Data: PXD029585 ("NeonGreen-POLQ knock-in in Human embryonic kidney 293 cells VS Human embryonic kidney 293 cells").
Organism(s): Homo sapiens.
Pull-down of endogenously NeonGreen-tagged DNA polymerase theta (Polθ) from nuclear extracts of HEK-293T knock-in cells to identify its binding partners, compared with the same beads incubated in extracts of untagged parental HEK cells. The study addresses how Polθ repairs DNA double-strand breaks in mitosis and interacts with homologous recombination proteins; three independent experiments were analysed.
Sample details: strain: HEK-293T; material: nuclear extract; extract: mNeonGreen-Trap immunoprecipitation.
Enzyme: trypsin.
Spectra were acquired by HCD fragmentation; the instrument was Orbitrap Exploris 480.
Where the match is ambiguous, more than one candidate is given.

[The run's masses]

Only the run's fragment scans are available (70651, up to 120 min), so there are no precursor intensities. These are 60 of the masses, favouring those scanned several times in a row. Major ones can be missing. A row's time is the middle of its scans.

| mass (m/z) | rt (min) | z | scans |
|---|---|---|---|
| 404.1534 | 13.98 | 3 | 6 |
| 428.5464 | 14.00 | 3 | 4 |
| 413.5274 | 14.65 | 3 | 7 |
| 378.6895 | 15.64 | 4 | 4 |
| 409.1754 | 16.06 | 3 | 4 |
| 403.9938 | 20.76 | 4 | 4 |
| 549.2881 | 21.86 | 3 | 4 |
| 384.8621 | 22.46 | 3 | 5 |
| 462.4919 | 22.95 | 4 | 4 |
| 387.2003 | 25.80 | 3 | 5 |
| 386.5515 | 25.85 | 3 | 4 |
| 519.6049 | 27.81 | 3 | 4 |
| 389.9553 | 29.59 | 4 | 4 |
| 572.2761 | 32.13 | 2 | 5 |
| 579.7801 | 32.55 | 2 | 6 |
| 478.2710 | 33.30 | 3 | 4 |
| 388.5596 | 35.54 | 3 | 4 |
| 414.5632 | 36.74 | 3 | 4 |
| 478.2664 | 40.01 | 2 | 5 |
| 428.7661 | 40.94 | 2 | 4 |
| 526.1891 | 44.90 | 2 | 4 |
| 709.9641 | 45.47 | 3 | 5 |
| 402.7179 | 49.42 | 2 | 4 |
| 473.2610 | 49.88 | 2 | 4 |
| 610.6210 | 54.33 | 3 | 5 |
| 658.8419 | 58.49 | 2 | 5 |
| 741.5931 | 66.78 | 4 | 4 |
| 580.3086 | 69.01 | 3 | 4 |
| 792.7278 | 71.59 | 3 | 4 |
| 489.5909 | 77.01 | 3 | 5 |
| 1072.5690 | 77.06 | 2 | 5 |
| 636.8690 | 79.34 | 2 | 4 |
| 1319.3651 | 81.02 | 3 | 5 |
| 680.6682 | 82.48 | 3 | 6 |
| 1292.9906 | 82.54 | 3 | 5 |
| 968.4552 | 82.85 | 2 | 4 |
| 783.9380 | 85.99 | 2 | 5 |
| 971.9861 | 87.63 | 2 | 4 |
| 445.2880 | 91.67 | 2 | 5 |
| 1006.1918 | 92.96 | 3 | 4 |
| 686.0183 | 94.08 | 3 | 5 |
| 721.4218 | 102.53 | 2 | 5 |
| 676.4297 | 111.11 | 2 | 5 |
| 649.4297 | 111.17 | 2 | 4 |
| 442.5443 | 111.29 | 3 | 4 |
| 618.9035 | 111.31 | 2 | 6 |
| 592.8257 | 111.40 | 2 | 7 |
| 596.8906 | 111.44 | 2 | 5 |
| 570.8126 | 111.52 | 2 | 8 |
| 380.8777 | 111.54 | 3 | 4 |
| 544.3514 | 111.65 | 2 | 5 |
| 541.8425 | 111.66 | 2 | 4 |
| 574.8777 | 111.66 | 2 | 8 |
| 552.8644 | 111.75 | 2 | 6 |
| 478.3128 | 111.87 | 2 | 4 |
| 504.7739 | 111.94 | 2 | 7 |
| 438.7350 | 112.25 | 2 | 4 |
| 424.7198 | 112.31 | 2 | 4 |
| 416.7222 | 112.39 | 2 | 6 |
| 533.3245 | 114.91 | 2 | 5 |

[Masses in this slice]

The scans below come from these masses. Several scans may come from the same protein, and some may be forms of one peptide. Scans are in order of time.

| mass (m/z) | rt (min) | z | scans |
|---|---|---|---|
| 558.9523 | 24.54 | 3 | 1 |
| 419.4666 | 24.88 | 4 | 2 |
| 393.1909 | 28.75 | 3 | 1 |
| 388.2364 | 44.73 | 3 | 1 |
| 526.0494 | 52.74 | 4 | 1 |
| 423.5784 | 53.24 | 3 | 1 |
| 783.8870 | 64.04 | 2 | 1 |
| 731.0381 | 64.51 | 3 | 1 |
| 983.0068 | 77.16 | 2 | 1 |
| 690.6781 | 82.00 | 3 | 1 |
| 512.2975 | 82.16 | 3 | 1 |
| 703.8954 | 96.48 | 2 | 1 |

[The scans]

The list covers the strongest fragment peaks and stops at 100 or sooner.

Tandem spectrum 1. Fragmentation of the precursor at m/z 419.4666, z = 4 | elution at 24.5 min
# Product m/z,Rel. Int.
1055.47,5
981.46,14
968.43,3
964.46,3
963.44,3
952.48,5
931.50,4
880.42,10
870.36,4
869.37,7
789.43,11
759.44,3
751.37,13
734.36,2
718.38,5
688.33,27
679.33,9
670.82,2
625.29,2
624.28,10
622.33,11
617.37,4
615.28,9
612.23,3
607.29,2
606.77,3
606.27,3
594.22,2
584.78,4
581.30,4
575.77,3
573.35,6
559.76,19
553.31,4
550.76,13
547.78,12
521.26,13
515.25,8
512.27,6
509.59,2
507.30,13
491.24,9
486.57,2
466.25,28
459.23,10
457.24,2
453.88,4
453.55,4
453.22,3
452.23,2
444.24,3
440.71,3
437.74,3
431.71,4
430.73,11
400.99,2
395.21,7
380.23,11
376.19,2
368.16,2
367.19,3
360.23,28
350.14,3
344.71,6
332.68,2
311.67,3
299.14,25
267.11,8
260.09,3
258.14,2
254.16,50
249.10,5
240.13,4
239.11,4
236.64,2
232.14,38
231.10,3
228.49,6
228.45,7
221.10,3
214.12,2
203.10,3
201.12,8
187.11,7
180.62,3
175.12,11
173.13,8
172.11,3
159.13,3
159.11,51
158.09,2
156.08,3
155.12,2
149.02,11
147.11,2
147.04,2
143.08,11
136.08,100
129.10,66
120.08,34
Leading candidate: LSVKEHTEEDFKGR
Estimated probability: 99%
Protein: Large ribosomal subunit protein mL48 (MRPL48, Q96GC5)
Fragment ions: 120.08 immonium F, 158.09 y1-NH3, 159.11 internal SV-CO, 172.11 y3-NH3²⁺, 173.13 a2, 175.12 y1, 180.62 y3²⁺, 187.11 internal SV, 201.12 b2, 203.10 internal TE-CO, 231.10 internal TE, 232.14 y2, 239.11 internal HT, 240.13 internal KE-H2O, 249.10 internal EH-H2O, 254.16 y4²⁺, 258.14 internal KE, 267.11 internal EH, 311.67 y5²⁺, 350.14 internal EHT-H2O, 360.23 y3, 368.16 internal EHT, 376.19 y6²⁺, 431.71 y7-H2O²⁺, 440.71 y7²⁺, 459.23 y11³⁺, 491.24 y8²⁺, 507.30 y4, 521.26 y13³⁺, 550.76 y9-H2O²⁺, 559.76 y9²⁺, 575.77 b10-H2O²⁺, 584.78 b10²⁺, 615.28 y10-H2O²⁺, 622.33 y5, 624.28 y10²⁺, 679.33 y11-H2O²⁺, 688.33 y11²⁺, 751.37 y6, 880.42 y7, 963.44 y8-H2O, 981.46 y8

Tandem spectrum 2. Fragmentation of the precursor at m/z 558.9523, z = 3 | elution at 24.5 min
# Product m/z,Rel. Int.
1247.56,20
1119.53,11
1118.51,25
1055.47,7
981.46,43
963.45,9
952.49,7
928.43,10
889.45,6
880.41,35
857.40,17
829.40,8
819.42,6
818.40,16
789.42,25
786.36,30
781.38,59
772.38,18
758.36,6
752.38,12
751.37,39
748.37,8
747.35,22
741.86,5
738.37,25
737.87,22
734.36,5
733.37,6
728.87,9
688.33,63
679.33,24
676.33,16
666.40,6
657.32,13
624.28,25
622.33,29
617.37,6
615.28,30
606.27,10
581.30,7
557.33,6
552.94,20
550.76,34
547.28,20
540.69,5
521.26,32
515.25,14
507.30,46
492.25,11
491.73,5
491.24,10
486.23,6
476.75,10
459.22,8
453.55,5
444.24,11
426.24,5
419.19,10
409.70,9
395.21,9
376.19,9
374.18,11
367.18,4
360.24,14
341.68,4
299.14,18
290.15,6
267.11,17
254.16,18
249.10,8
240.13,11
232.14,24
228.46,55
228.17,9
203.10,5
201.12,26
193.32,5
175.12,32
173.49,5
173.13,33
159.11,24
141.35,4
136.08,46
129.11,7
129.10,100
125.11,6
Same neutral mass as scan 1, in a different charge state and at about the same time. Recurring here: that scan's y6²⁺, y7, y8, y8²⁺, y10²⁺, y11²⁺, y11³⁺ and y13³⁺.
Leading candidate: LSVKEHTEEDFKGR
Estimated probability: 99%
Protein: Large ribosomal subunit protein mL48 (MRPL48, Q96GC5)
Fragment ions: 129.11 immonium R, 173.13 a2, 175.12 y1, 201.12 b2, 228.17 internal VK, 232.14 y2, 249.10 internal EH-H2O, 254.16 y4²⁺, 267.11 internal EH, 360.24 y3, 367.18 y6-H2O²⁺, 376.19 y6²⁺, 459.22 y11³⁺, 491.24 y8²⁺, 492.25 y12³⁺, 507.30 y4, 521.26 y13³⁺, 550.76 y9-H2O²⁺, 552.94 parent-H2O³⁺, 557.33 b5, 615.28 y10-H2O²⁺, 622.33 y5, 624.28 y10²⁺, 679.33 y11-H2O²⁺, 688.33 y11²⁺, 728.87 y12-H2O²⁺, 733.37 y6-H2O, 734.36 y6-NH3, 737.87 y12²⁺, 738.37 y12²⁺+i, 741.86 b13-H2O²⁺, 751.37 y6, 772.38 y13-H2O²⁺, 781.38 y13²⁺, 880.41 y7, 963.45 y8-H2O, 981.46 y8, 1118.51 y9, 1247.56 y10
Probably mixed in: RLEEEEAAAEKEDR, 3+, precursor 558.94. Ions: 290.15 y2, 419.19 y3, 547.28 y4, 657.32 b5, 786.36 b6, 818.40 y7, 857.40 b7

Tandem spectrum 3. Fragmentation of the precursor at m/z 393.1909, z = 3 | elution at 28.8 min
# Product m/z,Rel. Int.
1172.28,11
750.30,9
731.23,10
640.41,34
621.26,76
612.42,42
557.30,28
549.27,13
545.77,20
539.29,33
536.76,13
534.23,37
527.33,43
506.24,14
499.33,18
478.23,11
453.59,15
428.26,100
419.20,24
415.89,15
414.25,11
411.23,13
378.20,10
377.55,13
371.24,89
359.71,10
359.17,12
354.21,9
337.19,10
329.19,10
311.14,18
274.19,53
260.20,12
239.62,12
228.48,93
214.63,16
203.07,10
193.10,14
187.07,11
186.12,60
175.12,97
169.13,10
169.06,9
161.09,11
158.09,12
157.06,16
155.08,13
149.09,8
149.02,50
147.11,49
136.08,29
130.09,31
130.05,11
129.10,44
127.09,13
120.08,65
Leading candidate: SDRFDEGPVR
Estimated probability: 99%
Protein: Isoform 2 of Phosphatidylinositol N-acetylglucosaminyltransferase subunit Q (PIGQ, Q9BRB3-2) (or a close relative)
Fragment ions: 120.08 immonium F, 127.09 internal GP-CO, 155.08 internal GP, 158.09 y1-NH3, 169.06 internal EG-H2O, 175.12 y1, 186.12 y3²⁺, 187.07 internal EG, 203.07 b2, 214.63 y4²⁺, 274.19 y2, 311.14 b5²⁺, 354.21 y3-NH3, 359.17 b3, 371.24 y3, 411.23 y4-NH3, 419.20 internal DRF, 428.26 y4, 506.24 b4, 534.23 internal DRFD, 536.76 y9-H2O²⁺, 539.29 y5-H2O, 545.77 y9²⁺, 557.30 y5, 621.26 b5, 750.30 b6

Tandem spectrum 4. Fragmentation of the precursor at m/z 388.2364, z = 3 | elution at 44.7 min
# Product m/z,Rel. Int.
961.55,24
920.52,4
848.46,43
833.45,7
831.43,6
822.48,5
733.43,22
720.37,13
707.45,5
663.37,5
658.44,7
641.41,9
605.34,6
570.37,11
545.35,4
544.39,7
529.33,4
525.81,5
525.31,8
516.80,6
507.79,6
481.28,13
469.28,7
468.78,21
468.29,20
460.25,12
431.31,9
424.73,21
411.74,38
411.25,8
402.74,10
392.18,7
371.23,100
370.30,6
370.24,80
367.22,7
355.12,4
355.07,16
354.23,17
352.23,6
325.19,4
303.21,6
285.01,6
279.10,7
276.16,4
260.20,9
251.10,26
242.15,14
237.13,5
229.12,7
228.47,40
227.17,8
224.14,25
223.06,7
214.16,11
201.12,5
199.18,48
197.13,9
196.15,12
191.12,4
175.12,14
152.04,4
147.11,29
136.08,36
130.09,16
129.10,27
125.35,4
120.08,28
Leading candidate: VLQDYRKLK
Estimated probability: 80%
Protein: DNA polymerase alpha catalytic subunit (POLA1, P09884), if the peptide is right
Fragment ions: 129.10 y1-H2O, 130.09 y1-NH3, 136.08 immonium Y, 147.11 y1, 260.20 y2, 354.23 y5²⁺, 402.74 y6-H2O²⁺, 411.74 y6²⁺, 544.39 y4, 707.45 y5, 822.48 y6

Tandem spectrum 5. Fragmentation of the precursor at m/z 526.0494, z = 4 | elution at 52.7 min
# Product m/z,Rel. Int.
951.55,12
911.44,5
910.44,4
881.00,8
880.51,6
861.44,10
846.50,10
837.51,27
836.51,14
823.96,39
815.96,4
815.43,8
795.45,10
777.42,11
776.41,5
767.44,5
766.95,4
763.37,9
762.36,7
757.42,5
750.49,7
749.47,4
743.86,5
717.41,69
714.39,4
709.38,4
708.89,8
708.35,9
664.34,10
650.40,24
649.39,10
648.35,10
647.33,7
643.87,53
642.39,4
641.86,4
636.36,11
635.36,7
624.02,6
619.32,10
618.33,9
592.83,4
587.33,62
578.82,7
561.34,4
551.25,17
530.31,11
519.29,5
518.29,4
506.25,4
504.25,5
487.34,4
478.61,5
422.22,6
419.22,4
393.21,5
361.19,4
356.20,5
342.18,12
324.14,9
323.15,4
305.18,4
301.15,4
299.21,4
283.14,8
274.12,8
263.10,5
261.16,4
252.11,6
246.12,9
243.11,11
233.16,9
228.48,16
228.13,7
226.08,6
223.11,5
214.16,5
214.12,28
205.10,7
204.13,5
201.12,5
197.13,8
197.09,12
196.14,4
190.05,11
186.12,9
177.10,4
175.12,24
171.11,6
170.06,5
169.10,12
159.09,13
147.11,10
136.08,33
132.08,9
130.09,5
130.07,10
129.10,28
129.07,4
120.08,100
Leading candidate: VNQLGGVFINGRPLPNHIR
Estimated probability: 99%
Protein: Paired box protein Pax-3 (PAX3, P23760) (or a close relative)
Fragment ions: 120.08 immonium F, 171.11 internal LG, 175.12 y1, 186.12 a2, 197.09 b2-NH3, 214.12 b2, 228.13 internal IN, 233.16 internal FI-CO, 243.11 internal NQ, 252.11 internal NH, 261.16 internal FI, 342.18 b3, 361.19 internal GGVF, 478.61 y12³⁺, 530.31 y9²⁺, 578.82 y10-NH3²⁺, 587.33 y10²⁺, 619.32 y5-NH3, 635.36 y11-NH3²⁺, 636.36 y5, 643.87 y11²⁺, 717.41 y12²⁺, 766.95 y13²⁺, 767.44 y13²⁺+i, 795.45 y14²⁺, 815.43 b8, 823.96 y15²⁺, 846.50 y7, 880.51 y16²⁺, 881.00 y16²⁺+i

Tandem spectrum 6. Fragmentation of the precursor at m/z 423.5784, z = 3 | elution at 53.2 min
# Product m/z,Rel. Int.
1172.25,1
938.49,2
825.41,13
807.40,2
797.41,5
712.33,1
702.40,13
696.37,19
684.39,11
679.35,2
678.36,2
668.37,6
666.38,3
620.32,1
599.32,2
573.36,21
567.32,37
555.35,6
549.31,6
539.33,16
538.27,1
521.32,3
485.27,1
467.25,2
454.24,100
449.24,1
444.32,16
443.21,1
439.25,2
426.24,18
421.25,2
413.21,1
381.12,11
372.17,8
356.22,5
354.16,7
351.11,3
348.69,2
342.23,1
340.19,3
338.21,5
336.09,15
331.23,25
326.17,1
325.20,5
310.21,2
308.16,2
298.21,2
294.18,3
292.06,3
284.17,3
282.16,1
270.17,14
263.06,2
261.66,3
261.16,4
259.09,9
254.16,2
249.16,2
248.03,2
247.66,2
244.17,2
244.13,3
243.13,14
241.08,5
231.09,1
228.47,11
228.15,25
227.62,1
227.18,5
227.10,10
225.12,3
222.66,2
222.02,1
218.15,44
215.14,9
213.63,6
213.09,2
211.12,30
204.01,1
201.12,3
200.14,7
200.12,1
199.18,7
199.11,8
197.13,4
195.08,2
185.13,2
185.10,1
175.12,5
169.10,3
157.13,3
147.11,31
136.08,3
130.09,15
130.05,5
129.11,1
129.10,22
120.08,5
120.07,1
Leading candidate: ARPELEELLAK
Estimated probability: 99%
Protein: Large ribosomal subunit protein mL48 (MRPL48, Q96GC5)
Fragment ions: 129.10 y1-H2O, 129.11 immonium R, 130.09 y1-NH3, 147.11 y1, 157.13 internal LA-CO, 185.13 internal LA, 199.11 internal PE-CO, 199.18 internal LL-CO, 200.14 y2-H2O, 201.12 y2-NH3, 211.12 b2-NH3, 215.14 internal EL-CO, 218.15 y2, 222.66 y4²⁺, 225.12 internal EL-H2O, 227.10 internal PE, 227.18 internal LL, 227.62 b4²⁺, 228.15 b2, 241.08 internal EE-H2O, 243.13 internal EL, 254.16 internal RP, 259.09 internal EE, 284.17 b5²⁺, 298.21 internal LLA, 325.20 b3, 331.23 y3, 340.19 internal PEL, 348.69 b6²⁺, 354.16 internal ELE-H2O, 356.22 internal ELL, 372.17 internal ELE, 413.21 b7²⁺, 426.24 a4, 444.32 y4, 454.24 b4, 539.33 a5, 549.31 b5-H2O, 555.35 y5-H2O, 567.32 b5, 573.36 y5, 668.37 a6, 678.36 b6-H2O, 684.39 y6-H2O, 696.37 b6, 702.40 y6, 797.41 a7, 807.40 b7-H2O, 825.41 b7, 938.49 b8

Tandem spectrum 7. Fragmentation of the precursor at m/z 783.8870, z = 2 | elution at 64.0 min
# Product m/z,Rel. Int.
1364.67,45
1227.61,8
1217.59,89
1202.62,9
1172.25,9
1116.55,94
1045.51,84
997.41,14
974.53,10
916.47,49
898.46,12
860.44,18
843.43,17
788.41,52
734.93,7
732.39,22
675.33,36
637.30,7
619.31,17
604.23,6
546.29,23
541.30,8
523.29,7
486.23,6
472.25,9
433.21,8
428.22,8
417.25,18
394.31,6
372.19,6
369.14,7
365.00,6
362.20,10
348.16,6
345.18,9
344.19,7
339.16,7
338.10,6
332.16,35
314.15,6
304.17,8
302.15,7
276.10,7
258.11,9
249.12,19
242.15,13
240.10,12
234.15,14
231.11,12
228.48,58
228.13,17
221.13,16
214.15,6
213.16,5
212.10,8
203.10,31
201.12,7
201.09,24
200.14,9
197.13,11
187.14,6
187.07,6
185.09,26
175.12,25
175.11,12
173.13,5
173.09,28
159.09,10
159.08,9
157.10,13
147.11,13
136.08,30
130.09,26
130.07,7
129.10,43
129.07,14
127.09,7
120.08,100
Leading candidate: TTFTAEQLEELER
Estimated probability: 99%
Protein: Paired box protein Pax-3 (PAX3, P23760)
Fragment ions: 120.08 immonium F, 173.09 internal TA, 175.11 a2, 175.12 y1, 185.09 b2-H2O, 203.10 b2, 214.15 internal QL-CO, 221.13 internal TF-CO, 231.11 internal TF-H2O, 240.10 internal EQ-H2O, 242.15 internal QL, 249.12 internal TF, 258.11 internal EQ, 304.17 y2, 332.16 b3-H2O, 417.25 y3, 433.21 b4-H2O, 546.29 y4, 675.33 y5, 788.41 y6, 898.46 y7-H2O, 916.47 y7, 1045.51 y8, 1116.55 y9, 1217.59 y10, 1364.67 y11
Probably mixed in: EALNLAQM[+15.9949]QEQTLQLEQQSK, 3+, precursor 782.73. Ions: 147.11 y1, 201.09 b2, 234.15 y2, 362.20 y3, 428.22 b4, 619.31 y5, 732.39 y6, 860.44 y7

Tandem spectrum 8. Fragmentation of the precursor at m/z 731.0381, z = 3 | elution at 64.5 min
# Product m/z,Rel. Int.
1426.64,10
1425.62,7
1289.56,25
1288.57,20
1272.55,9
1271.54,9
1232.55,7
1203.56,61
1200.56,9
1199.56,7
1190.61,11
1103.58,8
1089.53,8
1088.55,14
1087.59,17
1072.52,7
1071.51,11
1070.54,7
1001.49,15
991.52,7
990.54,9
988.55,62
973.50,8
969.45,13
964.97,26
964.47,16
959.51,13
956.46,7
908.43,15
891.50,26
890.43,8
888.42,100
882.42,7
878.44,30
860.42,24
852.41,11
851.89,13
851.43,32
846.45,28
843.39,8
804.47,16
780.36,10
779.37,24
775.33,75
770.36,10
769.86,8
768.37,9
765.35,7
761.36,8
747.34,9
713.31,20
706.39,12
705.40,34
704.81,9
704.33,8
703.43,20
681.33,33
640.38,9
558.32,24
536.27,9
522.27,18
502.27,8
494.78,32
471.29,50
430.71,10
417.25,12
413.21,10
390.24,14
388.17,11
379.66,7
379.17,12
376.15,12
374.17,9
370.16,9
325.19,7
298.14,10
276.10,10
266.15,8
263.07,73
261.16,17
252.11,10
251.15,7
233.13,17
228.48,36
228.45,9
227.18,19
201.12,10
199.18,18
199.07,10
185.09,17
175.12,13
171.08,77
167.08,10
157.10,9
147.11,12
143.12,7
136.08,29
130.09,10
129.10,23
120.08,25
Leading candidate: SGSDRNSAILSDPSVFSPLNK
Estimated probability: 99%
Protein: Histone-lysine N-methyltransferase 2A (KMT2A, Q03164)
Fragment ions: 120.08 immonium F, 129.10 y1-H2O, 130.09 y1-NH3, 147.11 y1, 261.16 y2, 325.19 internal PLN, 379.17 b8-H2O²⁺, 379.66 b8-NH3²⁺, 388.17 b8²⁺, 471.29 y4, 494.78 y9²⁺, 536.27 b11-NH3²⁺, 558.32 y5, 705.40 y6, 747.34 a8, 775.33 b8, 804.47 y7, 852.41 b17-NH3²⁺, 860.42 a9, 888.42 b9, 891.50 y8, 988.55 y9, 1001.49 b10, 1070.54 b11-H2O, 1071.51 b11-NH3, 1088.55 b11, 1103.58 y10, 1190.61 y11, 1203.56 b12

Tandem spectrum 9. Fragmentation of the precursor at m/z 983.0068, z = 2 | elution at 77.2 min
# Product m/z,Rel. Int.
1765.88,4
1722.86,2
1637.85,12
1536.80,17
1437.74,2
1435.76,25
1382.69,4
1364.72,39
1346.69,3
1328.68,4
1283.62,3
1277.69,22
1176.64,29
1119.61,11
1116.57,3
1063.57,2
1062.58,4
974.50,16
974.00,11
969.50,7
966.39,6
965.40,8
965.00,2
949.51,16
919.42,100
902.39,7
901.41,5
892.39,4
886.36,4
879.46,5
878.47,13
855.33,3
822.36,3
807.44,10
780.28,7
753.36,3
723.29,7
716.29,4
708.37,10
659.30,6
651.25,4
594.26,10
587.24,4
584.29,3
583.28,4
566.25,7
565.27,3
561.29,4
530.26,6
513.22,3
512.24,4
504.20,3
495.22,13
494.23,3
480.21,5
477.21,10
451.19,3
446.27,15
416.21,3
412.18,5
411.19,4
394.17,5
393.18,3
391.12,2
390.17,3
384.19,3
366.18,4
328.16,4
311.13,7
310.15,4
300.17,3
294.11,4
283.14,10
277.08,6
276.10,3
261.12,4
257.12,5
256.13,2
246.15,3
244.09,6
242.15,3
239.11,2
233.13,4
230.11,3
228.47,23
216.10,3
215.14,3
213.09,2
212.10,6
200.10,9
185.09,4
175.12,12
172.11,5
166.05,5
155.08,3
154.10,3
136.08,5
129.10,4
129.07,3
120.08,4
Leading candidate: QAGATTASTGGLAAVFDTVAR
Estimated probability: 99%
Protein: Isoform 2 of Phosphatidylinositol N-acetylglucosaminyltransferase subunit Q (PIGQ, Q9BRB3-2) (or a close relative)
Fragment ions: 120.08 immonium F, 129.07 internal AG, 172.11 a2, 175.12 y1, 200.10 b2, 212.10 internal GAT-H2O, 216.10 internal TGG, 230.11 internal GAT, 239.11 b3-H2O, 242.15 internal GLA, 246.15 y2, 257.12 b3, 300.17 a4, 310.15 b4-H2O, 311.13 b4-NH3, 328.16 b4, 411.19 b5-H2O, 412.18 b5-NH3, 446.27 y4, 512.24 b6-H2O, 513.22 b6-NH3, 530.26 b6, 583.28 b7-H2O, 708.37 y6, 807.44 y7, 878.47 y8, 949.51 y9, 974.00 parent-H2O²⁺, 974.50 parent-NH3²⁺, 1062.58 y10, 1119.61 y11, 1176.64 y12, 1277.69 y13, 1346.69 y14-H2O, 1364.72 y14, 1435.76 y15, 1536.80 y16, 1637.85 y17

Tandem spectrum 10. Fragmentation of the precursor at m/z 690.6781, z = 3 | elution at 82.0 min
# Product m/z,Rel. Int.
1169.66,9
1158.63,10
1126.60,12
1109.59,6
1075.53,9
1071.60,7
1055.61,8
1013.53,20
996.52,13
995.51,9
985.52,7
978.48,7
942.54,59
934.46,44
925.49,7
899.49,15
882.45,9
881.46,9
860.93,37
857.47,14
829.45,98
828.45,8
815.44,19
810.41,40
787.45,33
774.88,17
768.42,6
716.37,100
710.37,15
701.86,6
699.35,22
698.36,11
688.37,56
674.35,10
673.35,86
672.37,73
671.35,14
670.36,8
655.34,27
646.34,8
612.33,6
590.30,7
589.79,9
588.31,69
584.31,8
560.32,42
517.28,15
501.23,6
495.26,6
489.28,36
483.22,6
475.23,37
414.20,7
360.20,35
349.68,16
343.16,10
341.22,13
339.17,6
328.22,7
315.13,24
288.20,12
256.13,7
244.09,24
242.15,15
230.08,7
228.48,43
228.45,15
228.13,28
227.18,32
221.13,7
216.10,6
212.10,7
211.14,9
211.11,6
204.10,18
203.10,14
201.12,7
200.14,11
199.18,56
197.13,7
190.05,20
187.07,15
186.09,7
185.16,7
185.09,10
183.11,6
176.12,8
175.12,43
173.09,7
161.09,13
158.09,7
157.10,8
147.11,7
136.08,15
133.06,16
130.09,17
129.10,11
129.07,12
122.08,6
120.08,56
Leading candidate: TTFTAEQLEELERAFER
Estimated probability: 99%
Protein: Paired box protein Pax-3 (PAX3, P23760)
Fragment ions: 120.08 immonium F, 158.09 y1-NH3, 175.12 y1, 176.12 y1+i, 185.09 b2-H2O, 203.10 b2, 589.79 y9²⁺, 646.34 y10²⁺, 701.86 y11-NH3²⁺, 710.37 y11²⁺, 774.88 b13²⁺, 810.41 b14²⁺, 860.93 y14²⁺, 934.46 y15²⁺
Probably mixed in: ILTATVDNANILLQIDNAR, 3+, precursor 690.05. Ions: 227.18 b2, 328.22 b3, 360.20 y3, 475.23 y4, 588.31 y5, 716.37 y6, 828.45 b8, 829.45 y7, 899.49 b9, 942.54 y8, 1013.53 b10

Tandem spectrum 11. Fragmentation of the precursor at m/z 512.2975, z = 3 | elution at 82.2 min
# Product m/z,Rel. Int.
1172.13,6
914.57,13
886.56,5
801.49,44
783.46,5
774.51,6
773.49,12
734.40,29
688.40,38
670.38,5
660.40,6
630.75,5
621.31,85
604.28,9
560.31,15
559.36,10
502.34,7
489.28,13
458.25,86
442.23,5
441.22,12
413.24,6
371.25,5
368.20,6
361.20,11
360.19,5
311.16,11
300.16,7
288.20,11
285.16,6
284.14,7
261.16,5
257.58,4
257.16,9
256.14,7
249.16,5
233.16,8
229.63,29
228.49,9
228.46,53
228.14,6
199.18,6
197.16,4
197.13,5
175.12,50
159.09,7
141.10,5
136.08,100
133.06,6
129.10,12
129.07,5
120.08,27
Leading candidate: KLFLGELIYPWR
Estimated probability: 99%
Protein: Isoform 2 of Phosphatidylinositol N-acetylglucosaminyltransferase subunit Q (PIGQ, Q9BRB3-2)
Fragment ions: 120.08 immonium F, 136.08 immonium Y, 159.09 immonium W, 175.12 y1, 229.63 y3²⁺, 233.16 internal LF-CO, 256.14 internal PW-CO, 261.16 internal LF, 284.14 internal PW, 300.16 internal LGE, 311.16 y4²⁺, 361.20 y2, 371.25 b3-H2O, 441.22 y3-NH3, 458.25 y3, 502.34 b4, 559.36 b5, 621.31 y4, 660.40 a6, 688.40 b6, 734.40 y5, 773.49 a7, 801.49 b7, 914.57 b8

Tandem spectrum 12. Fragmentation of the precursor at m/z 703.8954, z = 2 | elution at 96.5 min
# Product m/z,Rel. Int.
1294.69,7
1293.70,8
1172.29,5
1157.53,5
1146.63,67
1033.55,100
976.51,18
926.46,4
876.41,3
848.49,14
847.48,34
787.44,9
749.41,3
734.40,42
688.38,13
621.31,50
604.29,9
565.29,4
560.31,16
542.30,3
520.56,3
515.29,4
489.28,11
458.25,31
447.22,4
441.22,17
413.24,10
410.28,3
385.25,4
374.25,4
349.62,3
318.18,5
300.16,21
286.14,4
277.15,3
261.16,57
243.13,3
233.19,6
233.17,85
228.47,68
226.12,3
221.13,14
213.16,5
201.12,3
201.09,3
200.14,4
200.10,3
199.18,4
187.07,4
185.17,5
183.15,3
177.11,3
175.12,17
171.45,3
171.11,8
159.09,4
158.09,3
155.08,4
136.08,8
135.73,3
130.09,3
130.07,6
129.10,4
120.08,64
Against scan 11, the neutral mass is about 128.09 Da lighter. Recurring here: scan 11's y1, y3, y4 and y5. Moved by the same mass: that scan's b4 to 374.25 (b3 here), b6 to 560.31 (b5 here).
Leading candidate: LFLGELIYPWR
Estimated probability: 99%
Protein: Isoform 2 of Phosphatidylinositol N-acetylglucosaminyltransferase subunit Q (PIGQ, Q9BRB3-2)
Fragment ions: 120.08 immonium F, 136.08 immonium Y, 158.09 y1-NH3, 159.09 immonium W, 171.11 internal LG, 175.12 y1, 187.07 internal GE, 233.17 a2, 243.13 internal EL, 261.16 b2, 277.15 internal IY, 300.16 internal LGE, 318.18 internal FLG, 374.25 b3, 413.24 internal LGEL, 441.22 y3-NH3, 447.22 internal FLGE, 458.25 y3, 542.30 b5-H2O, 560.31 b5, 604.29 y4-NH3, 621.31 y4, 734.40 y5, 847.48 y6, 976.51 y7, 1033.55 y8, 1146.63 y9, 1293.70 y10

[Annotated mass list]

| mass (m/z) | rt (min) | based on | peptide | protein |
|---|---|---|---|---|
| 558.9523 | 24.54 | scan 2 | LSVKEHTEEDFKGR | MRPL48 |
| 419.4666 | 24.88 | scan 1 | LSVKEHTEEDFKGR | MRPL48 |
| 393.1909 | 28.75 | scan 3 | SDRFDEGPVR | PIGQ (or a close relative) |
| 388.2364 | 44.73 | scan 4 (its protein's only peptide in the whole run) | VLQDYRKLK (uncertain) | POLA1, if the peptide is right (rests on one peptide) |
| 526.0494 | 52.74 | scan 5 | VNQLGGVFINGRPLPNHIR | PAX3 (or a close relative) |
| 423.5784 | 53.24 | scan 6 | ARPELEELLAK | MRPL48 |
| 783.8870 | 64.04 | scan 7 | TTFTAEQLEELER | PAX3 |
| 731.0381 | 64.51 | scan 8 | SGSDRNSAILSDPSVFSPLNK | KMT2A |
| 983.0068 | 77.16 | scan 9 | QAGATTASTGGLAAVFDTVAR | PIGQ (or a close relative) |
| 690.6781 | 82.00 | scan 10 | TTFTAEQLEELERAFER | PAX3 |
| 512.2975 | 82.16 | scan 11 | KLFLGELIYPWR | PIGQ |
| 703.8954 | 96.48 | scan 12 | LFLGELIYPWR | PIGQ |

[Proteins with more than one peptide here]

- Scans 1, 2 and 6: 2 peptides of Large ribosomal subunit protein mL48 (MRPL48, Q96GC5). These scans cover residues 184-197 and 200-210 of its 212 residues.
- Scans 3, 9, 11 and 12: 4 peptides of Isoform 2 of Phosphatidylinositol N-acetylglucosaminyltransferase subunit Q (PIGQ, Q9BRB3-2). These scans cover residues 151-171, 178-187 and 563-574 of its 581 residues. 2 of the peptides could also come from a close relative.
- Scans 5, 7 and 10: 3 peptides of Paired box protein Pax-3 (PAX3, P23760). These scans cover residues 38-56 and 224-240 of its 479 residues. 1 of the peptides could also come from a close relative.